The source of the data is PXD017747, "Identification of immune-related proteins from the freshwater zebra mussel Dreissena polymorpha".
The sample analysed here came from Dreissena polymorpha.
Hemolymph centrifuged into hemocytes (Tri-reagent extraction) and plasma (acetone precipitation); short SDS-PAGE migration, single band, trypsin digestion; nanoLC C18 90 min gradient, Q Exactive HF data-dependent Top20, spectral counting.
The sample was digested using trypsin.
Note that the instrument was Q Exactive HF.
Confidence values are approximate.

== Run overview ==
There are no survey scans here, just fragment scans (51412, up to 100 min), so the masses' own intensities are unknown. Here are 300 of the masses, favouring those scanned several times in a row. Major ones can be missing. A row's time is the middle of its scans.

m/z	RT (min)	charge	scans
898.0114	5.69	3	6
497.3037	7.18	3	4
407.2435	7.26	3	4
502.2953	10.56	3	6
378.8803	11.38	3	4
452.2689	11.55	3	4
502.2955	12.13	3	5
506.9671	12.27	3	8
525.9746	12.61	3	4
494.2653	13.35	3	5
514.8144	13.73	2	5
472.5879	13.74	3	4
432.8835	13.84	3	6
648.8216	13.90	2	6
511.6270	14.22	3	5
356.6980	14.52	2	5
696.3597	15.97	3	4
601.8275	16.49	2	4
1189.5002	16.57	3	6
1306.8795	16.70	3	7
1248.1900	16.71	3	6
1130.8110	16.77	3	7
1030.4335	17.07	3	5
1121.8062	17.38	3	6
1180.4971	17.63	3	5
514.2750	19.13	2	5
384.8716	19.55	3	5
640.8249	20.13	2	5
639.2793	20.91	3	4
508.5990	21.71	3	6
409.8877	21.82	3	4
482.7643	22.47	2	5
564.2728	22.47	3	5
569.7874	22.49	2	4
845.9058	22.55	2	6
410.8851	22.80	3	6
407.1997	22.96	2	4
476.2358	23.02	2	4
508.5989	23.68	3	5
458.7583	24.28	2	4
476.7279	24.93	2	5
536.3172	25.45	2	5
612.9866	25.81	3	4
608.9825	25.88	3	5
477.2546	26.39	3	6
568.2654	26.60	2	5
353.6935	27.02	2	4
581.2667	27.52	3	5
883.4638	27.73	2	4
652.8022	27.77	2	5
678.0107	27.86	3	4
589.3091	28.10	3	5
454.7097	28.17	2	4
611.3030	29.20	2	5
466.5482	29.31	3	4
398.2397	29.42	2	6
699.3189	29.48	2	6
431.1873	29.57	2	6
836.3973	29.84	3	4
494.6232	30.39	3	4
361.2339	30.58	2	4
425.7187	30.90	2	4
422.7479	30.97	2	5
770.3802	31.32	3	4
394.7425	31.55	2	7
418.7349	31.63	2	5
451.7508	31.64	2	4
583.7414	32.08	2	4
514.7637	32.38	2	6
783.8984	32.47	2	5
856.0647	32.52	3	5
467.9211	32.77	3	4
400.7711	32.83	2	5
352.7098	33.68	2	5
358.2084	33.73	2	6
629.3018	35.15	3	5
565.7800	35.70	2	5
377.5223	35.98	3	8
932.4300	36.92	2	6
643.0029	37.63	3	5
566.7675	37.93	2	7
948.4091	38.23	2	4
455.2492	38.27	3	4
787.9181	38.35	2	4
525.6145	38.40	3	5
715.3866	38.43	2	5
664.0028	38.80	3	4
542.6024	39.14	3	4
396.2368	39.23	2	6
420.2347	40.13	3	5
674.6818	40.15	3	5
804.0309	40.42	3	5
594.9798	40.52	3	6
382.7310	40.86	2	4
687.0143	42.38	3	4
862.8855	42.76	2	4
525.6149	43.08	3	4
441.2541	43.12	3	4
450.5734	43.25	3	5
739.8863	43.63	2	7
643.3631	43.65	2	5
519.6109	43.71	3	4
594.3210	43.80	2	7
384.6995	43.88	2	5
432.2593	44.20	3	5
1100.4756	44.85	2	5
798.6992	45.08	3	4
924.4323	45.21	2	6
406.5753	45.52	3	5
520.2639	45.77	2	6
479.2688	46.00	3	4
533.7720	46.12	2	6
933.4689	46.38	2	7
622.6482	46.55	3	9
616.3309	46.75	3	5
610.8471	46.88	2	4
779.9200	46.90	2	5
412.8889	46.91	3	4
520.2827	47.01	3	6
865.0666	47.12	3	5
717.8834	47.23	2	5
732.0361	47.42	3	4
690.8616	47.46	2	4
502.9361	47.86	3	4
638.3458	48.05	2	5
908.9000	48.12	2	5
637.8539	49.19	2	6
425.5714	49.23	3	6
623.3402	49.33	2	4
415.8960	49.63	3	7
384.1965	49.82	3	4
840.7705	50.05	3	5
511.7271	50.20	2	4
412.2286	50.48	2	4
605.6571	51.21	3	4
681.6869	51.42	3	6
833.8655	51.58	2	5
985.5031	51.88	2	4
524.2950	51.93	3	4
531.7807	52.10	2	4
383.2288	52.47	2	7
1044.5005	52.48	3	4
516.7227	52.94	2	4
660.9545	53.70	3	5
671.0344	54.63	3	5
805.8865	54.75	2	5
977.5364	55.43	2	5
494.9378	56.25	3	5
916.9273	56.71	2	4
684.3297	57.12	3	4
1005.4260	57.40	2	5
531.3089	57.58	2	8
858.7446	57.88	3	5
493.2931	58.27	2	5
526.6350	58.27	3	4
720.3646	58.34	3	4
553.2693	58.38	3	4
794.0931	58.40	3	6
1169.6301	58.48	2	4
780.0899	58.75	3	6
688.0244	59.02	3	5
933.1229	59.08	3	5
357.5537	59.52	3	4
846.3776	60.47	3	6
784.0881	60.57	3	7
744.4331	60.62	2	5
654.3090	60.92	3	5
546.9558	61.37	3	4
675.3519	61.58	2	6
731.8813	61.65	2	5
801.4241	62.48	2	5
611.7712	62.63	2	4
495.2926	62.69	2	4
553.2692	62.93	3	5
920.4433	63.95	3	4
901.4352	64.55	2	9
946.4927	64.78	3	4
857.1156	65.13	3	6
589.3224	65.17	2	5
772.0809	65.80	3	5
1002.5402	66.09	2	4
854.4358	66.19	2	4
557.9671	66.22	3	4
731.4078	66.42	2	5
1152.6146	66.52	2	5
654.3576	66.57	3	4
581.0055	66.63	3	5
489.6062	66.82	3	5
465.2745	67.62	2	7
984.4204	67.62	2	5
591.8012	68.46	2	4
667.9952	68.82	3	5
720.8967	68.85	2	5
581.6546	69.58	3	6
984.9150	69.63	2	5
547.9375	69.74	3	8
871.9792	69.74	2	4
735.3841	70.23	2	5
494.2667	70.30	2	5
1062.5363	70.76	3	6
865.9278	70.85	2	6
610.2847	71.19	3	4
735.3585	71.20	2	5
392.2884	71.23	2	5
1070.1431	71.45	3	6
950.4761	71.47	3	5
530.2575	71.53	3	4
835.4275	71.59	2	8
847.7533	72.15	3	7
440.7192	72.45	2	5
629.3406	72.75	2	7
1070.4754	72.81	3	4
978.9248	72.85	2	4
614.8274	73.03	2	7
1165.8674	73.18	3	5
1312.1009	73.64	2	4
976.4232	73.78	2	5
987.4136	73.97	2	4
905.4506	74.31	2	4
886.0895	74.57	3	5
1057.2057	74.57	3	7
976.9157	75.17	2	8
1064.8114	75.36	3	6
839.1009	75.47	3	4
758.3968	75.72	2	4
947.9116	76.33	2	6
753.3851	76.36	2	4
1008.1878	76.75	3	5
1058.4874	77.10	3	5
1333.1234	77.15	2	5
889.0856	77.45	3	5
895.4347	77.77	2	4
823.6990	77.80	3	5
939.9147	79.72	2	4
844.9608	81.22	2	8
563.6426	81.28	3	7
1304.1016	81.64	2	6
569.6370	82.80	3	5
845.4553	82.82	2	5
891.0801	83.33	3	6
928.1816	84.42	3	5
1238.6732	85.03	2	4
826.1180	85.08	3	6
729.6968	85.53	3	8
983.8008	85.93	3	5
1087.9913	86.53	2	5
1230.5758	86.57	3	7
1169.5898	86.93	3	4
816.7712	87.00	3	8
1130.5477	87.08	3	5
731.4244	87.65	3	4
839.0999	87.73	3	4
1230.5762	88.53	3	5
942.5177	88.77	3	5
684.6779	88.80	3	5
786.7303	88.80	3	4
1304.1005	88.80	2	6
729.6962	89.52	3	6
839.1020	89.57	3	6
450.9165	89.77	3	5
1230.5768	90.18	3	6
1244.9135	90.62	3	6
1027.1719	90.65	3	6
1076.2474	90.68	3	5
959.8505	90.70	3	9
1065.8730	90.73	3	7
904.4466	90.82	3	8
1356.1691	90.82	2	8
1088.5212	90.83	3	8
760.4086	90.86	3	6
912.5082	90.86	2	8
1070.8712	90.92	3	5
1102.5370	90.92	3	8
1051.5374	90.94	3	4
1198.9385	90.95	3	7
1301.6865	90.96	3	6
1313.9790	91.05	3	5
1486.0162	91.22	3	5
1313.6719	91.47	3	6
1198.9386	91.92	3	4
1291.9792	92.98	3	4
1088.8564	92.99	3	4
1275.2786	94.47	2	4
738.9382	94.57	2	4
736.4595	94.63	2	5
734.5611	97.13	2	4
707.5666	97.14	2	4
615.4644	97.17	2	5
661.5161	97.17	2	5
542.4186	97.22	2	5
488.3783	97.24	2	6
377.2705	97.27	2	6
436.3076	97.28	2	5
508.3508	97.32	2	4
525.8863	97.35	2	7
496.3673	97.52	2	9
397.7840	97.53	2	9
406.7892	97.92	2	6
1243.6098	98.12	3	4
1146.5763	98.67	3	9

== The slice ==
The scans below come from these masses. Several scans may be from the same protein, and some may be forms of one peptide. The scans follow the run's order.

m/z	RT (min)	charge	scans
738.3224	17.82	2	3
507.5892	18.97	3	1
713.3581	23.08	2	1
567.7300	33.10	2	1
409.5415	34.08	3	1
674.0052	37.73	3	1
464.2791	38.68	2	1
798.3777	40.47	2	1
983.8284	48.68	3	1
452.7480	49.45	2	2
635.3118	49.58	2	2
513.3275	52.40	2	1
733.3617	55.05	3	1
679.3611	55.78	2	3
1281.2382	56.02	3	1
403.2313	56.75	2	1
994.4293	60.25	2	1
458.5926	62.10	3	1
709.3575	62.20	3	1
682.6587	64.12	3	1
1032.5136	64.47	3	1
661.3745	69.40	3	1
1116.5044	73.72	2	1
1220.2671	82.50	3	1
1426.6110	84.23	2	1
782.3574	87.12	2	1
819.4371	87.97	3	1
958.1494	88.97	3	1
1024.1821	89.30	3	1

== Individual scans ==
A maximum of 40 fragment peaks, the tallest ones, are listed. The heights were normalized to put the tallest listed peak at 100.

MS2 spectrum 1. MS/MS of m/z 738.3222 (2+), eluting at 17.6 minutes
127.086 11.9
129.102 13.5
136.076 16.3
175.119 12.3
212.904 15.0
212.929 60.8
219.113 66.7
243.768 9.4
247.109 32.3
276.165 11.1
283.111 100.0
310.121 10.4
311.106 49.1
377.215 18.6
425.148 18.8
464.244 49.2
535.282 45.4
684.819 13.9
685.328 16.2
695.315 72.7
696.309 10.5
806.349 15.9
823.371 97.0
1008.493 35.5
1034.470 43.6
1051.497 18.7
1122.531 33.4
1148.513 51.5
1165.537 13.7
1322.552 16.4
Annotation: nothing assigned
Proposed sequence: unassigned

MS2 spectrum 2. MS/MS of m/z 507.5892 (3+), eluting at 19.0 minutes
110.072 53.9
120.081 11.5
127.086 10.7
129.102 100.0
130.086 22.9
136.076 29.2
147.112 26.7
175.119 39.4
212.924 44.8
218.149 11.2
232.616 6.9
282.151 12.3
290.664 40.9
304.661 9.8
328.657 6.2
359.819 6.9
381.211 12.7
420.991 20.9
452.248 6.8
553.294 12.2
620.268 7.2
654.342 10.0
Annotation:
129.102: y1-H2O
110.072: immonium H
136.076: immonium Y
147.112: y1
130.086: y1-NH3
381.211: y3
553.294: y5
218.149: y2
654.342: y6
304.661: b5^2
452.248: y4
Proposed sequence: HKENVQMTTAYAK (99%)
Protein: Superoxide dismutase copper/zinc binding domain-containing protein (DPMN_165304, A0A9D4EWW4)

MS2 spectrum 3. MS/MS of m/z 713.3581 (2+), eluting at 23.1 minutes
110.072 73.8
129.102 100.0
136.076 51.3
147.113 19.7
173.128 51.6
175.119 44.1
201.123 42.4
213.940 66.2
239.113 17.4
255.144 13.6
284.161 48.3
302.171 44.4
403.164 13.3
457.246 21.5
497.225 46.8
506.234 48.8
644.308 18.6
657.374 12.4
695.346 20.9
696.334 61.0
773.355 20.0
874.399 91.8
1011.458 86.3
Annotation:
874.399: y8
1011.458: y9
110.072: immonium H
173.128: a2
506.234: y9^2
284.161: b3-H2O
302.171: b3
175.119: y1
201.123: b2
773.355: y7
644.308: y6
239.113: HT internal
255.144: y2-NH3
Proposed sequence: SLTIHTENNGSPR (99%)
Protein: Superoxide dismutase copper/zinc binding domain-containing protein (DPMN_165304, A0A9D4EWW4)

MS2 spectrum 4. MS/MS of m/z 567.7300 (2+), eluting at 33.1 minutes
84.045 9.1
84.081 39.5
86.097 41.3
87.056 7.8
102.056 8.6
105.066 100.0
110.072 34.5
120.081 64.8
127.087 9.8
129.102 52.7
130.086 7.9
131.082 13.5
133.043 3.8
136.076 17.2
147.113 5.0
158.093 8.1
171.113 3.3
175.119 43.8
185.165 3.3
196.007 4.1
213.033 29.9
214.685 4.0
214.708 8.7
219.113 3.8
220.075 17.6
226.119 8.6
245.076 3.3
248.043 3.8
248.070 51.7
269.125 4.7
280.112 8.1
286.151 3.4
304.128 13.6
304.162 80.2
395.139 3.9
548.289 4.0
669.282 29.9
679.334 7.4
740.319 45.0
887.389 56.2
Annotation:
304.162: y2
120.081: immonium F
887.389: y7
248.070: b2
740.319: y6
175.119: y1
669.282: y5
220.075: a2
136.076: immonium Y
84.045: immonium E-H2O
102.056: immonium E
158.093: y1-NH3
395.139: b3
133.043: immonium C(cam)
219.113: FA internal
286.151: y2-H2O
245.076: DE internal
Proposed sequence: SC[+57.0215]FASYDER (99%)
Protein: Adenosine deaminase (DPMN_046898, A0A9D4HYM2)

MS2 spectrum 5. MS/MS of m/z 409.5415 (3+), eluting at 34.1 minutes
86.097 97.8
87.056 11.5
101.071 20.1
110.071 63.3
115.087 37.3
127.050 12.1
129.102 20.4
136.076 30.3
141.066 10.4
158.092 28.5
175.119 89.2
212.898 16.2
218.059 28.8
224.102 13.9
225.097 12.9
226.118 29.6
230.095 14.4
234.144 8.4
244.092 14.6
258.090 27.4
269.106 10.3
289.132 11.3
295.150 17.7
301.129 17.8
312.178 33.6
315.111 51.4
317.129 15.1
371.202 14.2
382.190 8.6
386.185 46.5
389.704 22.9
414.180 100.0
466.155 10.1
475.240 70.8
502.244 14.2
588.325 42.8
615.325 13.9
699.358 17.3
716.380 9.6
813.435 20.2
Annotation:
414.180: b4
86.097: immonium L/I
175.119: y1
475.240: y3
110.071: immonium H
315.111: b3
386.185: a4
588.325: y4
312.178: y2
136.076: immonium Y
226.118: PQ internal
218.059: C[+57.0215]G internal
158.092: y1-NH3
258.090: b2
813.435: y6
101.071: immonium Q
301.129: YH internal
295.150: y2-NH3
699.358: y5-NH3
317.129: C[+57.0215]GV internal
230.095: a2
716.380: y5
Proposed sequence: PC[+57.0215]GVPQIYHR (99%)
Protein: Small ribosomal subunit protein uS4 (DPMN_034282, A0A9D4M6J5)

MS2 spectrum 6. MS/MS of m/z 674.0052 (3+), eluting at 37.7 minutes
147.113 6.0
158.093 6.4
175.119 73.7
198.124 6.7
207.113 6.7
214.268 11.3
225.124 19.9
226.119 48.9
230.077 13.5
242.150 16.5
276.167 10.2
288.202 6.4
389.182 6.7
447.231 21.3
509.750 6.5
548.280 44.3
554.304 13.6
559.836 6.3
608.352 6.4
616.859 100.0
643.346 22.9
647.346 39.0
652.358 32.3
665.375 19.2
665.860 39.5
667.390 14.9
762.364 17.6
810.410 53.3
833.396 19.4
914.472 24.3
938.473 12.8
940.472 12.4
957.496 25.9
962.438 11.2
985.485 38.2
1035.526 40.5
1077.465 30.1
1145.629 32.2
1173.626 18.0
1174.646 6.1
Annotation:
175.119: y1
810.410: y8
548.280: y6
1035.526: y10
647.346: y7
985.485: b8
957.496: a8
447.231: y5
667.390: b5
554.304: b4
938.473: y9
389.182: PQY internal
509.750: y10-NH3^2
158.093: y1-NH3
Proposed sequence: RPK[+43.0058]EIC[+57.0215]SAPQYVTGGASR (75%); else [+43.0058]-RPKEIC[+57.0215]SAPQYVTGGASR (10%)
The peaks do not settle the modification site.
Protein: Calpain catalytic domain-containing protein (DPMN_099114, A0A9D4LEW5)

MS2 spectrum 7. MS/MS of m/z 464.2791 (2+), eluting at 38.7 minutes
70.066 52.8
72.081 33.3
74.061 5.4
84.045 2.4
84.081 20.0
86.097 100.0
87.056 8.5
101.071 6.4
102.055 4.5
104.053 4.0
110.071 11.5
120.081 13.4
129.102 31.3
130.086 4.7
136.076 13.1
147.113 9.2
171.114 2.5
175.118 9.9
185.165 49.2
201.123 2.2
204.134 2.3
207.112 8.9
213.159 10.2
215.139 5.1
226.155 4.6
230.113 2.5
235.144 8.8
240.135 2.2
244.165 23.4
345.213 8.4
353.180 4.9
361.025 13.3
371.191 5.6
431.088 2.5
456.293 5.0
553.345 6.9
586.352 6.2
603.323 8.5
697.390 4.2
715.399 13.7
Annotation:
86.097: immonium L/I
70.066: immonium P
185.165: a2
72.081: immonium V
129.102: y1-H2O
244.165: y2
84.081: immonium K-NH3
715.399: y6
213.159: b2
147.113: y1
345.213: y3
101.071: immonium Q
586.352: y5
371.191: EIQ internal
74.061: immonium T
353.180: EIQ-H2O internal
130.086: y1-NH3
226.155: y2-H2O
102.055: immonium E
697.390: y6-H2O
230.113: QT internal
84.045: immonium E-H2O
Proposed sequence: LVEIQTPK (99%)
Protein: Calpain catalytic domain-containing protein (DPMN_099114, A0A9D4LEW5)

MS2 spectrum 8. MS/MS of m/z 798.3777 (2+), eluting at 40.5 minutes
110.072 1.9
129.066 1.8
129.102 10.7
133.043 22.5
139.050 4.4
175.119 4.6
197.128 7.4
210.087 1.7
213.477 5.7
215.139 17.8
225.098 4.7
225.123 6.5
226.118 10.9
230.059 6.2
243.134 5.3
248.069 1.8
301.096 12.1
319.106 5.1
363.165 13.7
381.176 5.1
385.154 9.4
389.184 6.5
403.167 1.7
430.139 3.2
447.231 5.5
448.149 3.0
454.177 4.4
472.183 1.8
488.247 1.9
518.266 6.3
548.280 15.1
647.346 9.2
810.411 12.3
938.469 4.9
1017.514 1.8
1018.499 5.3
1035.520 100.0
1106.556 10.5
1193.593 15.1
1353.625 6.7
Annotation:
1035.520: y10
133.043: immonium C(cam)
215.139: a2
1193.593: y12
548.280: y6
810.411: y8
301.096: C[+57.0215]SA-H2O internal
226.118: PQ internal
1106.556: y11
385.154: b3-H2O
647.346: y7
1353.625: y13
225.123: b2-H2O
389.184: PQY internal
518.266: y10^2
230.059: C[+57.0215]S-H2O internal
447.231: y5
243.134: b2
1018.499: y10-NH3
319.106: C[+57.0215]SA internal
938.469: y9
175.119: y1
488.247: PQYV internal
129.066: GA internal
472.183: b4-H2O
248.069: C[+57.0215]S internal
1017.514: y10-H2O
403.167: b3
Proposed sequence: EIC[+57.0215]SAPQYVTGGASR (99%)
Protein: Calpain catalytic domain-containing protein (DPMN_099114, A0A9D4LEW5)

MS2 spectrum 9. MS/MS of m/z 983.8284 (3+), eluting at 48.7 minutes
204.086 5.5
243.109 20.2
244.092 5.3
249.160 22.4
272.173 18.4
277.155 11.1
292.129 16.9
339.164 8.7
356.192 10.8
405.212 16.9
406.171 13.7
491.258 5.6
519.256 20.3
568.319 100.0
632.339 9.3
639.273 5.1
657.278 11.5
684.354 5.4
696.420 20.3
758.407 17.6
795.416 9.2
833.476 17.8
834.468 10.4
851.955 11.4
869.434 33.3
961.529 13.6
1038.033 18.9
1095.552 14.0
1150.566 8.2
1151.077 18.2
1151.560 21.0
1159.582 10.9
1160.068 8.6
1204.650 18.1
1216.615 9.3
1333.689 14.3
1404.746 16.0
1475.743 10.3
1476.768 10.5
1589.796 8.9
Annotation:
568.319: y5
249.160: a2
696.420: y6
519.256: b4
243.109: QN internal
1038.033: y20^2
272.173: y2
1151.077: y22-NH3^2
1204.650: y11
833.476: y7
405.212: b3
292.129: YQ internal
1404.746: y13
1333.689: y12
1095.552: y21^2
406.171: YQN internal
961.529: y8
851.955: y16^2
277.155: b2
1159.582: y22^2
356.192: QNI internal
1475.743: y14
632.339: b5
795.416: y15^2
1589.796: y15
1150.566: y22-H2O^2
491.258: a4
244.092: QD internal
Proposed sequence: IYQNIQDGSLDLNAAESGVQHKPAQPR (99%)
Protein: Ras-related protein Rab-14 (DPMN_145838, A0A9D4F6T5)

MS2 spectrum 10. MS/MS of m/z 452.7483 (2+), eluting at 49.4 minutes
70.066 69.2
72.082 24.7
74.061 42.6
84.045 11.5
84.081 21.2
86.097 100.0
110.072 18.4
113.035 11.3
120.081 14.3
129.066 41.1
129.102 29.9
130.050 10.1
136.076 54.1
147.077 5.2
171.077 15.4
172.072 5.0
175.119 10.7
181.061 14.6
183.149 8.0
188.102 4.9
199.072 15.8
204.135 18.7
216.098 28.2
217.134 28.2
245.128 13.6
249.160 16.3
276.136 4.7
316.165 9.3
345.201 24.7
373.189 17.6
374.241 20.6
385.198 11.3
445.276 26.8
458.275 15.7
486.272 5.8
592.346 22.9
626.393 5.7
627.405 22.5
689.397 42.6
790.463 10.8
Annotation:
86.097: immonium L/I
70.066: immonium P
74.061: a1
689.397: y7
129.066: AG internal
129.102: y1-H2O
216.098: b2
217.134: PF-CO internal
445.276: y5
345.201: y7^2
592.346: y6
84.081: immonium K-NH3
374.241: y4
204.135: y2
373.189: PFAG internal
199.072: b2-NH3
120.081: immonium F
245.128: PF internal
316.165: PFA internal
486.272: PFAGL internal
188.102: a2
276.136: FAG internal
Proposed sequence: TNPFAGLGK (99%)
Protein: Calpain catalytic domain-containing protein (DPMN_099114, A0A9D4LEW5)

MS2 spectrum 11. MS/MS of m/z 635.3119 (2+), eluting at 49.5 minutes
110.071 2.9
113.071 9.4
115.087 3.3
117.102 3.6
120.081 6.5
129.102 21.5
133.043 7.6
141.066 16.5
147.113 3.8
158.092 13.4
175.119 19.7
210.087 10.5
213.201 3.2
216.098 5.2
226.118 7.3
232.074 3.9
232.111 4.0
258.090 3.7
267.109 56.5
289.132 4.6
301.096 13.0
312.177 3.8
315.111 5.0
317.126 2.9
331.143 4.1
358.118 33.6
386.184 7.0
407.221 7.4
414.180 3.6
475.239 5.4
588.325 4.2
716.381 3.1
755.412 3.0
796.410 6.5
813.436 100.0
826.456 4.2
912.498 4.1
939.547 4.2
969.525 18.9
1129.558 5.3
Relative to scan 5, this peptide measures about 43.01 Da heavier. The peaks in common include that scan's y1, y2, y3, y4, y5 and y6. Moved by the same mass: that scan's b2 to 301.096, b3 to 358.118.
Annotation:
813.436: y6
358.118: b3
175.119: y1
969.525: y8
141.066: b1
158.092: y1-NH3
301.096: b2
113.071: a1
133.043: immonium C(cam)
407.221: y6^2
226.118: PQ internal
796.410: y6-NH3
475.239: y3
1129.558: y9
588.325: y4
912.498: y7
312.177: y2
414.180: C[+57.0215]GVP internal
716.381: y5
110.071: immonium H
317.126: C[+57.0215]GV internal
Proposed sequence: [+43.0058]-PC[+57.0215]GVPQIYHR (85%)
Protein: Small ribosomal subunit protein uS4 (DPMN_034282, A0A9D4M6J5)

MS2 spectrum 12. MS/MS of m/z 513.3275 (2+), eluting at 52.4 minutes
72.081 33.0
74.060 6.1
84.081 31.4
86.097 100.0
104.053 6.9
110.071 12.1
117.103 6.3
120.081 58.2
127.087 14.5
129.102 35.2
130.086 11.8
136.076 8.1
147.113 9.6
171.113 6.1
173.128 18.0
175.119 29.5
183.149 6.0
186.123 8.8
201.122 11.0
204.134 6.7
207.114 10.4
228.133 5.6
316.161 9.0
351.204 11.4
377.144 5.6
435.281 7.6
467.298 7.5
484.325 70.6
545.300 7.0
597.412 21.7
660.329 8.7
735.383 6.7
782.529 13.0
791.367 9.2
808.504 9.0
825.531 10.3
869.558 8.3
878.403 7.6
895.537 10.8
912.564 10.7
Annotation:
86.097: immonium L/I
484.325: y4
72.081: immonium V
175.119: y1
597.412: y5
173.128: a2
201.122: b2
895.537: y8-NH3
912.564: y8
825.531: y7
808.504: y7-NH3
316.161: SGK[+43.0058] internal
467.298: y4-NH3
Proposed sequence: ISGK[+43.0058]IPLVR (85%)
Protein: Calpain catalytic domain-containing protein (DPMN_099114, A0A9D4LEW5)

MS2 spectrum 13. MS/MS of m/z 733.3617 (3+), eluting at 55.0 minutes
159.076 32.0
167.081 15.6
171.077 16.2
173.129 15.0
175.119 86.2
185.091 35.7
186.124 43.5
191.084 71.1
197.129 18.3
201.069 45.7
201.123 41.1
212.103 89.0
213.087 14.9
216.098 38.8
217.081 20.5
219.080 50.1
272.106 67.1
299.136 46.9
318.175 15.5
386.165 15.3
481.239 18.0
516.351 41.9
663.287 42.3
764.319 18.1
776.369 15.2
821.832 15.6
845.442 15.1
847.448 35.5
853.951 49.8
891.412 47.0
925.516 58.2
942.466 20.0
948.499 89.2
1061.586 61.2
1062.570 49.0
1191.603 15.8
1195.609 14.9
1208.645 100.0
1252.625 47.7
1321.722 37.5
Annotation:
1208.645: y10
948.499: y8
212.103: PN internal
191.084: a2
272.106: b3-H2O
1061.586: y9
219.080: b2
853.951: y15^2
299.136: PNS internal
201.069: b2-H2O
516.351: y4
201.123: SI internal
1321.722: y11
185.091: DP-CO internal
847.448: y7
159.076: SA internal
217.081: TD internal
386.165: PNSS internal
845.442: y15-NH3^2
173.129: SI-CO internal
213.087: DP internal
Proposed sequence: MSASDPNSSIFLTDTDKQIK (90%)
Protein: Tryptophan--tRNA ligase, cytoplasmic (DPMN_097311, A0A9D4R5M3)

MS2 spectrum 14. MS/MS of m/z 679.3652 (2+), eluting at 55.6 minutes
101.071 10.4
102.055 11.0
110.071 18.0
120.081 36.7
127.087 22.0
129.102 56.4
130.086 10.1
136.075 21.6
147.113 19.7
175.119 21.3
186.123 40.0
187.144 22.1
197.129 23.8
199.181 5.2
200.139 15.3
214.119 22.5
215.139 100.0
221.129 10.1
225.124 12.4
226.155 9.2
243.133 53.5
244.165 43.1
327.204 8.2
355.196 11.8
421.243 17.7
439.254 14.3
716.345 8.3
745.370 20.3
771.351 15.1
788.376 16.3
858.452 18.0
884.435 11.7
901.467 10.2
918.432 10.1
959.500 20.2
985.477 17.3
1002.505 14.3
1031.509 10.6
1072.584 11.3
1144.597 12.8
Annotation:
215.139: a2
129.102: y1-H2O
243.133: b2
244.165: y2
147.113: y1
985.477: y8-NH3
788.376: y6
771.351: y6-NH3
439.254: b4-H2O
1002.505: y8
225.124: b2-H2O
355.196: y3-H2O
884.435: y7-NH3
102.055: a1
901.467: y7
130.086: y1-NH3
226.155: y2-H2O
Proposed sequence: ELLTLDEK[+43.0058]EPK (90%)
Protein: Small ribosomal subunit protein uS4 (DPMN_034282, A0A9D4M6J5)

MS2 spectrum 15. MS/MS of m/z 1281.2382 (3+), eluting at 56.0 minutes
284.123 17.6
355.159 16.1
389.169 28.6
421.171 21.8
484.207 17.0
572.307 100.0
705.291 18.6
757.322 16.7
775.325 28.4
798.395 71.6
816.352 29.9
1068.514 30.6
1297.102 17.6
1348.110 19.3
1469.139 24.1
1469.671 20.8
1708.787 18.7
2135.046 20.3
Annotation:
572.307: y5
798.395: y7
775.325: b8
421.171: b4
2135.046: y19
284.123: PDA internal
1297.102: y23^2
757.322: b8-H2O
355.159: QEP internal
Proposed sequence: TGFDPDAAEAGDTPTEMPAEEPVKEEAQEPEPAQEK selected as M+1 (60%)
Protein: Eukaryotic translation initiation factor 2 subunit 2 (DPMN_177393, A0A9D4ED73), if the peptide is right

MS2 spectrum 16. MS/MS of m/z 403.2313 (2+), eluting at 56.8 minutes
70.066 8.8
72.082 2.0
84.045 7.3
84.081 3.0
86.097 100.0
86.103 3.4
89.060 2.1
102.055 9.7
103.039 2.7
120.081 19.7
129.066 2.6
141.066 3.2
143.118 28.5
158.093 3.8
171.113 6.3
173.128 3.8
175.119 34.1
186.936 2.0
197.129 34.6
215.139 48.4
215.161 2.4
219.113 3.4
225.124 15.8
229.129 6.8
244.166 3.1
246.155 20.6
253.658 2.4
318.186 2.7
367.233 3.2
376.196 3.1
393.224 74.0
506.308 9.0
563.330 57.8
Annotation:
86.097: immonium L/I
393.224: y3
563.330: y5
215.139: a2
175.119: y1
143.118: LG-CO internal
246.155: y2
120.081: immonium F
225.124: b2-H2O
102.055: a1
506.308: y4
84.045: immonium E-H2O
229.129: y2-NH3
171.113: LG internal
158.093: y1-NH3
219.113: FA internal
376.196: y3-NH3
253.658: y4^2
Proposed sequence: ELGLFAR (99%)
Protein: Uncharacterized protein (DPMN_037743, A0A9D4RPH0)

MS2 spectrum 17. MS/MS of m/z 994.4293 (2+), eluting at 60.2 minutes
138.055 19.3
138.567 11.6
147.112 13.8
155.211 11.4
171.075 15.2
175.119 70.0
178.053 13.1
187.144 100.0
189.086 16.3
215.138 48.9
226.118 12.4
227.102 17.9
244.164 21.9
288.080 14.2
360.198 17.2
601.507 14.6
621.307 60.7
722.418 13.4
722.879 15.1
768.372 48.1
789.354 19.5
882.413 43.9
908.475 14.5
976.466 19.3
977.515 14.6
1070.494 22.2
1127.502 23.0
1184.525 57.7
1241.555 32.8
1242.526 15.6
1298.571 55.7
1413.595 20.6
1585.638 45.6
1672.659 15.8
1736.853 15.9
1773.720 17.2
Annotation:
187.144: a2
175.119: y1
621.307: y6
1184.525: y11
1298.571: y13
215.138: b2
768.372: y7
1585.638: y16
882.413: y8
1241.555: y12
1127.502: y10
1413.595: y14
1773.720: y18
360.198: y3
189.086: TS internal
1672.659: y17
171.075: TS-H2O internal
288.080: GDD internal
Proposed sequence: TITSGDDGGGGM[+57.0215]NFGGFNAR (60%); else TITSGDD[+57.0215]GGGGMNFGGFNAR (10%)
The peaks do not settle the modification site.
Protein: Calpain catalytic domain-containing protein (DPMN_099114, A0A9D4LEW5), if the peptide is right

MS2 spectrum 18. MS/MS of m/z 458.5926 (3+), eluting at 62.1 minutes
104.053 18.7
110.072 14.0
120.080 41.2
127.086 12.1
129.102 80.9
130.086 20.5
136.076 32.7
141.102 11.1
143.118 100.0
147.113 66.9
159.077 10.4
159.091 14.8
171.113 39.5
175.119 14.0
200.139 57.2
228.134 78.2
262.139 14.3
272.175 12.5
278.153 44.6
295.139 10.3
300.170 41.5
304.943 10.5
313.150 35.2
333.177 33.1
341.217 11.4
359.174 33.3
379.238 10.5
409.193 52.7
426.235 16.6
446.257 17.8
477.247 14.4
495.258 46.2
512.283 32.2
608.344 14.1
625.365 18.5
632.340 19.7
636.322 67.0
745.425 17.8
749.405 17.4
Annotation:
129.102: y1-H2O
636.322: y5
147.113: y1
200.139: b2
409.193: y3
495.258: b5-NH3
278.153: y2
313.150: PTN internal
359.174: NIM internal
512.283: b5
130.086: y1-NH3
104.053: immonium M
625.365: b6
749.405: y6
426.235: PTNL internal
608.344: b6-NH3
341.217: NLL internal
295.139: PTN-H2O internal
Proposed sequence: KAPTNLLNIMMK (99%)
Protein: Calpain catalytic domain-containing protein (DPMN_099114, A0A9D4LEW5)

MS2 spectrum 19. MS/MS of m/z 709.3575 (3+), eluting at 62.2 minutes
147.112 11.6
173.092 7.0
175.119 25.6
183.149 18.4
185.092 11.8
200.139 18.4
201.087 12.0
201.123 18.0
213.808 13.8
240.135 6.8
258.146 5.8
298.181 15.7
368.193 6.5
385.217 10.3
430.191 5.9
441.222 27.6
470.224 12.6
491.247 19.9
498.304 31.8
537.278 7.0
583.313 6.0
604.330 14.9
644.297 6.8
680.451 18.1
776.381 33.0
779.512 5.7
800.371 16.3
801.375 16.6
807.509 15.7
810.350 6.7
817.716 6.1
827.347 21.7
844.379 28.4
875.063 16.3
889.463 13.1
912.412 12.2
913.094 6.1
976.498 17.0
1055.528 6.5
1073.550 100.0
Annotation: nothing assigned
Proposed sequence: no peptide assigned

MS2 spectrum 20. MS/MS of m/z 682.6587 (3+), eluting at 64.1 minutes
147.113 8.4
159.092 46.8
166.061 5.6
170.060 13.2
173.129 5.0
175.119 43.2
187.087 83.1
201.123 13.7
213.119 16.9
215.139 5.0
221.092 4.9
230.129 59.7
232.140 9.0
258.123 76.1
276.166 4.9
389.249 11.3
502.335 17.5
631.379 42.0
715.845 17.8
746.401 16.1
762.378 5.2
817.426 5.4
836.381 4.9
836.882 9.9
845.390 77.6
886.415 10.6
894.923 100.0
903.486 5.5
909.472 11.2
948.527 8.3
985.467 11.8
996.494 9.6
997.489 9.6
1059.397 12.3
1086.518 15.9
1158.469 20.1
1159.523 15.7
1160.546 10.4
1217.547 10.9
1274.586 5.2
Annotation:
894.923: y15^2
845.390: y14^2
258.123: b2
230.129: a2
159.092: immonium W
175.119: y1
631.379: y5
715.845: y11^2
502.335: y4
746.401: y6
389.249: y3
909.472: y7
886.415: y15-NH3^2
836.882: y14-NH3^2
997.489: y8 iso1
996.494: y8
1274.586: y10
215.139: LT internal
276.166: y2
836.381: y14-H2O^2
Proposed sequence: AWVGSDRDYSYDELLTR (99%)
Protein: Eukaryotic translation initiation factor 2 subunit 2 (DPMN_177393, A0A9D4ED73)

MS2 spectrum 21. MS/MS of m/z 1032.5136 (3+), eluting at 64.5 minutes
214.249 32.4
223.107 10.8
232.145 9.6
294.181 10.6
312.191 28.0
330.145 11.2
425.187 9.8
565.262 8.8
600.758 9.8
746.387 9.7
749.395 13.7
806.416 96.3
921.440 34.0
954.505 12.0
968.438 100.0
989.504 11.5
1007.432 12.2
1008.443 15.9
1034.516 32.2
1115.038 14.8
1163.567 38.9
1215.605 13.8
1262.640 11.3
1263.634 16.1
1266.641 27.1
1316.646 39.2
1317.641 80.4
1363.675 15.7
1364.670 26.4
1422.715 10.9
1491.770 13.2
Annotation:
806.416: y8
1316.646: y25^2
1163.567: y11
921.440: y9
1034.516: y10
312.191: PIT internal
1364.670: y26-NH3^2
1263.634: y12 iso1
1363.675: y13
1215.605: y23^2
749.395: y7
1491.770: y14
989.504: y19^2
1262.640: y12
330.145: b3-H2O
223.107: a2
294.181: PIT-H2O internal
746.387: y14^2
232.145: y2
Proposed sequence: YSPITTTTYSASVNDKTVELDGPYSVAGR selected as M+3 (90%)
Protein: Superoxide dismutase copper/zinc binding domain-containing protein (DPMN_165304, A0A9D4EWW4)

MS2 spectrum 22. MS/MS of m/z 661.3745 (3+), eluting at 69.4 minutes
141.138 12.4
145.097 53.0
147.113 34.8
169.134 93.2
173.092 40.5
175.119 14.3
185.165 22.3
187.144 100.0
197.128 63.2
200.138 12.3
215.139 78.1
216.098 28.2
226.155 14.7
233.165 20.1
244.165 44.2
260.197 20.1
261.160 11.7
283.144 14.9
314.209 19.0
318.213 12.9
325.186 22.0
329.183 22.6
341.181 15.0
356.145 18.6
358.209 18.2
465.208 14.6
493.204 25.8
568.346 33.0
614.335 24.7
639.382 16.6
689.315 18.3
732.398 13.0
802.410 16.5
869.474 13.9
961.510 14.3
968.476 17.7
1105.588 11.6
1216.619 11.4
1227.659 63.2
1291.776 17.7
Annotation:
187.144: a2
215.139: b2
197.128: b2-H2O
1227.659: y11
147.113: y1
614.335: y11^2
329.183: ITN internal
325.186: NLP internal
260.197: y2
314.209: b3
Proposed sequence: TLVITNLPGEVIKNDDIK (90%)
Protein: Uncharacterized protein (DPMN_029416, A0A9D4RFG4)

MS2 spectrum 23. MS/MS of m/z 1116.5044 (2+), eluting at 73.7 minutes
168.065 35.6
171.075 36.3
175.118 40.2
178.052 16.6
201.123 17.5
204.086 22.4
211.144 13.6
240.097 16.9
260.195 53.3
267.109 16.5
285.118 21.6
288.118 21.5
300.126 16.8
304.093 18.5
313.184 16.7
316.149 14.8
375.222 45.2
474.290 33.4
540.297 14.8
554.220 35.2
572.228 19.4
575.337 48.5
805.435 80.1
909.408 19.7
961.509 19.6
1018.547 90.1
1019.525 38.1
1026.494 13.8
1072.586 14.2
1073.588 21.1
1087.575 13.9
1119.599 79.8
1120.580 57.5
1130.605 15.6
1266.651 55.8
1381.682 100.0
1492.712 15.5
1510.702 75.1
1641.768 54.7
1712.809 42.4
Annotation:
1381.682: y13
1018.547: y10
805.435: y7
1119.599: y11
1510.702: y14
1266.651: y12
1641.768: y15
260.195: y2
575.337: y5
375.222: y3
1712.809: y16
474.290: y4
285.118: b4-H2O
288.118: SEA internal
961.509: y9
572.228: b7-H2O
201.123: VT internal
1492.712: y14-H2O
316.149: TVD internal
Proposed sequence: GGSTSEAMEDFTGGVTETVDLK selected as M+1 (99%)
Protein: Calpain catalytic domain-containing protein (DPMN_099114, A0A9D4LEW5)

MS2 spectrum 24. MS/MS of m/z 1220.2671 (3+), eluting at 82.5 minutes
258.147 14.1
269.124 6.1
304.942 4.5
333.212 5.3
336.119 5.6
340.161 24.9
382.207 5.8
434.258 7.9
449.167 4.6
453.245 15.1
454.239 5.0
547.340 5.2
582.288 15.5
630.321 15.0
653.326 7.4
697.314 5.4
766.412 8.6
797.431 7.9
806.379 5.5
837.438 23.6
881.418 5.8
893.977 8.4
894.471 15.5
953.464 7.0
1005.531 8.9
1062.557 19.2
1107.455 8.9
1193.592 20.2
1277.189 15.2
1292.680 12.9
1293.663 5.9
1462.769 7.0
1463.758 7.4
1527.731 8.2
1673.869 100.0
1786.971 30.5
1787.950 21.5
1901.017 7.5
Annotation:
1673.869: y16
1786.971: y17
340.161: PNQ internal
837.438: y16^2
1193.592: y11
1062.557: y10
894.471: y17^2 iso1
582.288: PNQLE internal
453.245: PNQL internal
258.147: b3
1292.680: y12
1107.455: b11
1005.531: y9
893.977: y17^2
797.431: y7
434.258: y4
653.326: PNQLEA internal
1462.769: y14
269.124: PNG internal
382.207: LPNG internal
333.212: y3
547.340: y5
Proposed sequence: GSLMGC[+57.0215]SIDADPNQLEAILPNGLVMGHAYSITSVK (90%)
Protein: Calpain catalytic domain-containing protein (DPMN_099114, A0A9D4LEW5)

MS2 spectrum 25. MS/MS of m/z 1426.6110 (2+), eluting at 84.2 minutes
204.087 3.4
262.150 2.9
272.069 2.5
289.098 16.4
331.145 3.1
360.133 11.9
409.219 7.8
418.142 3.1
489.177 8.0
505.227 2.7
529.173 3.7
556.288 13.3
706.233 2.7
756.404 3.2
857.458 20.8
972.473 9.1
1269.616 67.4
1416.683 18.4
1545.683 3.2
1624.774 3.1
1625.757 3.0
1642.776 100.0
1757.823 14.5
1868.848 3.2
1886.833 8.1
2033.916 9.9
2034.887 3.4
Annotation:
1642.776: y14
1269.616: y11
857.458: y7
1416.683: y12
289.098: b2
1757.823: y15
556.288: y4
360.133: b3
2033.916: y17
972.473: y8
1886.833: y16
489.177: b4
409.219: y3
529.173: b5-NH3
1868.848: y16-H2O
756.404: y6
1624.774: y14-H2O
331.145: GC[+57.0215]L internal
418.142: AEGC[+57.0215] internal
1625.757: y14-NH3
262.150: y2
706.233: b6
505.227: LFED internal
272.069: b2-NH3
Proposed sequence: C[+57.0215]QAEGC[+57.0215]LFEDPEFPAEDTSIFFSR (99%)
Protein: Calpain catalytic domain-containing protein (DPMN_099114, A0A9D4LEW5)

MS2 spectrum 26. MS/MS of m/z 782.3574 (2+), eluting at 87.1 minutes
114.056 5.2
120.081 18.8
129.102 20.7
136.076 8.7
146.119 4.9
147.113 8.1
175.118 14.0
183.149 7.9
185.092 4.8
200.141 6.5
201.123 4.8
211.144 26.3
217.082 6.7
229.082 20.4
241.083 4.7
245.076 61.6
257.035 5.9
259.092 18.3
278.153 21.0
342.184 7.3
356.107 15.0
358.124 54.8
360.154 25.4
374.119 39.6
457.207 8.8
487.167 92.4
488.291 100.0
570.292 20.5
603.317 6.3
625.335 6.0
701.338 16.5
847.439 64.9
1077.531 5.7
Annotation:
488.291: y4
487.167: b4
847.439: y7
245.076: DE internal
358.124: b3
374.119: DEE internal
211.144: PL internal
360.154: PFD internal
278.153: y2
129.102: y1-H2O
570.292: PFDPL internal
229.082: b2
120.081: immonium F
259.092: EE internal
356.107: DEE-H2O internal
457.207: PFDP internal
147.113: y1
183.149: PL-CO internal
342.184: PLM internal
217.082: DE-CO internal
603.317: y5
114.056: b1
241.083: EE-H2O internal
Proposed sequence: [+42.0106]-ADEEMVPFDPLMK (99%)
Protein: Eukaryotic translation initiation factor 2 subunit 2 (DPMN_177393, A0A9D4ED73)

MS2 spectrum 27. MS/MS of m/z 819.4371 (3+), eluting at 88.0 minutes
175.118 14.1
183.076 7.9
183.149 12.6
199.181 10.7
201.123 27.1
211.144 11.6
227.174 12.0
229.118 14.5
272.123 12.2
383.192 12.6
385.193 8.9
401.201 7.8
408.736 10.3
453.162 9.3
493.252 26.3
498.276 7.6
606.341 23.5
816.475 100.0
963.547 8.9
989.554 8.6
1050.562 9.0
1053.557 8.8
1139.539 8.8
Annotation:
816.475: y7
201.123: b2
493.252: y4
606.341: y5
175.118: y1
183.149: PL-CO internal
227.174: LI internal
211.144: PL internal
199.181: LI-CO internal
408.736: y7^2
1050.562: y9
963.547: y8
498.276: b5-H2O
Proposed sequence: ISFPAIQAAPSFSSSFPLIFNGR selected as M+2 (90%)
Protein: Tryptophan--tRNA ligase, cytoplasmic (DPMN_097311, A0A9D4R5M3)

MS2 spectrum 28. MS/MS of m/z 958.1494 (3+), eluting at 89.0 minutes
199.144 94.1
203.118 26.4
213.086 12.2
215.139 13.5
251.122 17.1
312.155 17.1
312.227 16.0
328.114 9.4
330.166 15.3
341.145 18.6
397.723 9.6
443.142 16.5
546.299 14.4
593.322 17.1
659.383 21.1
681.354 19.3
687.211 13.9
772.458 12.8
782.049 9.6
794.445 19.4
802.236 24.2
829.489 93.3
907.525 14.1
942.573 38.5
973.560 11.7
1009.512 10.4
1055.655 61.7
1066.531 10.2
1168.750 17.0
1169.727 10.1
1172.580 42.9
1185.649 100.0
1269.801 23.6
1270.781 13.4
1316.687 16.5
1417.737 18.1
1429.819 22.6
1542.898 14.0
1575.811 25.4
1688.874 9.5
Annotation:
199.144: b2
829.489: y7
1055.655: y9
1172.580: y20^2
942.573: y8
1269.801: y11
1429.819: y12
659.383: y5
312.155: LTD-H2O internal
1168.750: y10
443.142: DPDD internal
312.227: b3
330.166: LTD internal
546.299: y4
1542.898: y13
687.211: PDDDED internal
215.139: LT internal
772.458: y6
213.086: DP internal
1066.531: y18^2
328.114: DPD internal
Proposed sequence: VVLTDPDDDEDDLC[+57.0215]TILIGLLQKDR selected as M+1 (99%)
Protein: Calpain catalytic domain-containing protein (DPMN_099114, A0A9D4LEW5)

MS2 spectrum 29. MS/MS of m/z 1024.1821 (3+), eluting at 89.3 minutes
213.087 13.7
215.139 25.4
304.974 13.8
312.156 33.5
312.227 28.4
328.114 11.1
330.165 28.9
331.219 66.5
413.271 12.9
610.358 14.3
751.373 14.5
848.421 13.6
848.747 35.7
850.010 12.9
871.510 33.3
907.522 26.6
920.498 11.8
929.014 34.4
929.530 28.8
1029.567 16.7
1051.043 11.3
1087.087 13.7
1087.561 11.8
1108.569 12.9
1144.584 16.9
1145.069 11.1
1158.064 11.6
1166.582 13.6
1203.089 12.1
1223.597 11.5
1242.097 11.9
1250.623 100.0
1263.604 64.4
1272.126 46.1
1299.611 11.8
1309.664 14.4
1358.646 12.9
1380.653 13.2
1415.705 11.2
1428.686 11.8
Annotation:
331.219: y2
1263.604: y21-NH3^2
1272.126: y21^2
929.014: y15^2
312.156: LTD-H2O internal
871.510: y14^2
330.165: LTD internal
312.227: b3
1108.569: y18^2
413.271: b4
920.498: y15-NH3^2
1223.597: y20^2
1051.043: y17^2
328.114: DPD internal
Proposed sequence: VVLTDPDDDEDDLC[+57.0215]TILIGLLQK[+43.0058]DRR (35%)
Protein: Calpain catalytic domain-containing protein (DPMN_099114, A0A9D4LEW5), if the peptide is right

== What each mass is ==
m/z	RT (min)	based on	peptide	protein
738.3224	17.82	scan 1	unknown	-
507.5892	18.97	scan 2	HKENVQMTTAYAK	Superoxide dismutase copper/zinc binding domain-containing protein (A0A9D4EWW4)
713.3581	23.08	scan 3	SLTIHTENNGSPR	Superoxide dismutase copper/zinc binding domain-containing protein (A0A9D4EWW4)
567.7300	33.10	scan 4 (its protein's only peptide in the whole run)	SC[+57.0215]FASYDER	Adenosine deaminase (A0A9D4HYM2) (rests on one peptide)
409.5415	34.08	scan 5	PC[+57.0215]GVPQIYHR	Small ribosomal subunit protein uS4 (A0A9D4M6J5)
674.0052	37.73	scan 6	RPK[+43.0058]EIC[+57.0215]SAPQYVTGGASR (site uncertain)	Calpain catalytic domain-containing protein (A0A9D4LEW5)
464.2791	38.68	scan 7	LVEIQTPK	Calpain catalytic domain-containing protein (A0A9D4LEW5)
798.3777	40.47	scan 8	EIC[+57.0215]SAPQYVTGGASR	Calpain catalytic domain-containing protein (A0A9D4LEW5)
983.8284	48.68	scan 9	IYQNIQDGSLDLNAAESGVQHKPAQPR	Ras-related protein Rab-14 (A0A9D4F6T5)
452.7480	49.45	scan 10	TNPFAGLGK	Calpain catalytic domain-containing protein (A0A9D4LEW5)
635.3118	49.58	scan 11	[+43.0058]-PC[+57.0215]GVPQIYHR	Small ribosomal subunit protein uS4 (A0A9D4M6J5)
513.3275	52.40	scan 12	ISGK[+43.0058]IPLVR	Calpain catalytic domain-containing protein (A0A9D4LEW5)
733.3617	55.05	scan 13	MSASDPNSSIFLTDTDKQIK	Tryptophan--tRNA ligase, cytoplasmic (A0A9D4R5M3)
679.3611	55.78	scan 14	ELLTLDEK[+43.0058]EPK	Small ribosomal subunit protein uS4 (A0A9D4M6J5)
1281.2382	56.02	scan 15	TGFDPDAAEAGDTPTEMPAEEPVKEEAQEPEPAQEK selected as M+1 (uncertain)	Eukaryotic translation initiation factor 2 subunit 2 (A0A9D4ED73), if the peptide is right
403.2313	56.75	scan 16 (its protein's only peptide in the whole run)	ELGLFAR	Uncharacterized protein (A0A9D4RPH0) (rests on one peptide)
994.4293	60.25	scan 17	TITSGDDGGGGM[+57.0215]NFGGFNAR (uncertain)	Calpain catalytic domain-containing protein (A0A9D4LEW5), if the peptide is right
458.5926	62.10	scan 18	KAPTNLLNIMMK	Calpain catalytic domain-containing protein (A0A9D4LEW5)
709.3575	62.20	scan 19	unknown	-
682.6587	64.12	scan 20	AWVGSDRDYSYDELLTR	Eukaryotic translation initiation factor 2 subunit 2 (A0A9D4ED73)
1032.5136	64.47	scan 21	YSPITTTTYSASVNDKTVELDGPYSVAGR selected as M+3	Superoxide dismutase copper/zinc binding domain-containing protein (A0A9D4EWW4)
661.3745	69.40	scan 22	TLVITNLPGEVIKNDDIK	Uncharacterized protein (A0A9D4RFG4)
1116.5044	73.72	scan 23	GGSTSEAMEDFTGGVTETVDLK selected as M+1	Calpain catalytic domain-containing protein (A0A9D4LEW5)
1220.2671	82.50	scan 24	GSLMGC[+57.0215]SIDADPNQLEAILPNGLVMGHAYSITSVK	Calpain catalytic domain-containing protein (A0A9D4LEW5)
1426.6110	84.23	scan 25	C[+57.0215]QAEGC[+57.0215]LFEDPEFPAEDTSIFFSR	Calpain catalytic domain-containing protein (A0A9D4LEW5)
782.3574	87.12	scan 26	[+42.0106]-ADEEMVPFDPLMK	Eukaryotic translation initiation factor 2 subunit 2 (A0A9D4ED73)
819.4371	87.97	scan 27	ISFPAIQAAPSFSSSFPLIFNGR selected as M+2	Tryptophan--tRNA ligase, cytoplasmic (A0A9D4R5M3)
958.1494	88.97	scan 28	VVLTDPDDDEDDLC[+57.0215]TILIGLLQKDR selected as M+1	Calpain catalytic domain-containing protein (A0A9D4LEW5)
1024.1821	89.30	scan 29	VVLTDPDDDEDDLC[+57.0215]TILIGLLQK[+43.0058]DRR (only a guess)	Calpain catalytic domain-containing protein (A0A9D4LEW5), if the peptide is right

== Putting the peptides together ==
- Scans 2, 3 and 21: 3 peptides of Superoxide dismutase copper/zinc binding domain-containing protein (DPMN_165304, A0A9D4EWW4). These scans cover residues 420-432, 566-578 and 694-722 of its 1017 residues.
- Scans 5, 11 and 14: 2 peptides of Small ribosomal subunit protein uS4 (DPMN_034282, A0A9D4M6J5). These scans cover residues 2-11 and 59-69 of its 104 residues.
- Scans 6, 7, 8, 10, 12, 18, 23, 24, 25 and 28: 10 peptides of Calpain catalytic domain-containing protein (DPMN_099114, A0A9D4LEW5). These scans cover residues 93-101, 111-134, 144-161, 264-297, 302-353 and 465-489 of its 511 residues. Scans 17 and 29 may belong here too.
- Scans 13 and 27: 2 peptides of Tryptophan--tRNA ligase, cytoplasmic (DPMN_097311, A0A9D4R5M3). These scans cover residues 217-239 and 289-308 of its 409 residues.
- Scans 20 and 26: 2 peptides of Eukaryotic translation initiation factor 2 subunit 2 (DPMN_177393, A0A9D4ED73). These scans cover residues 2-14 and 155-171 of its 235 residues. Scan 15 may belong here too.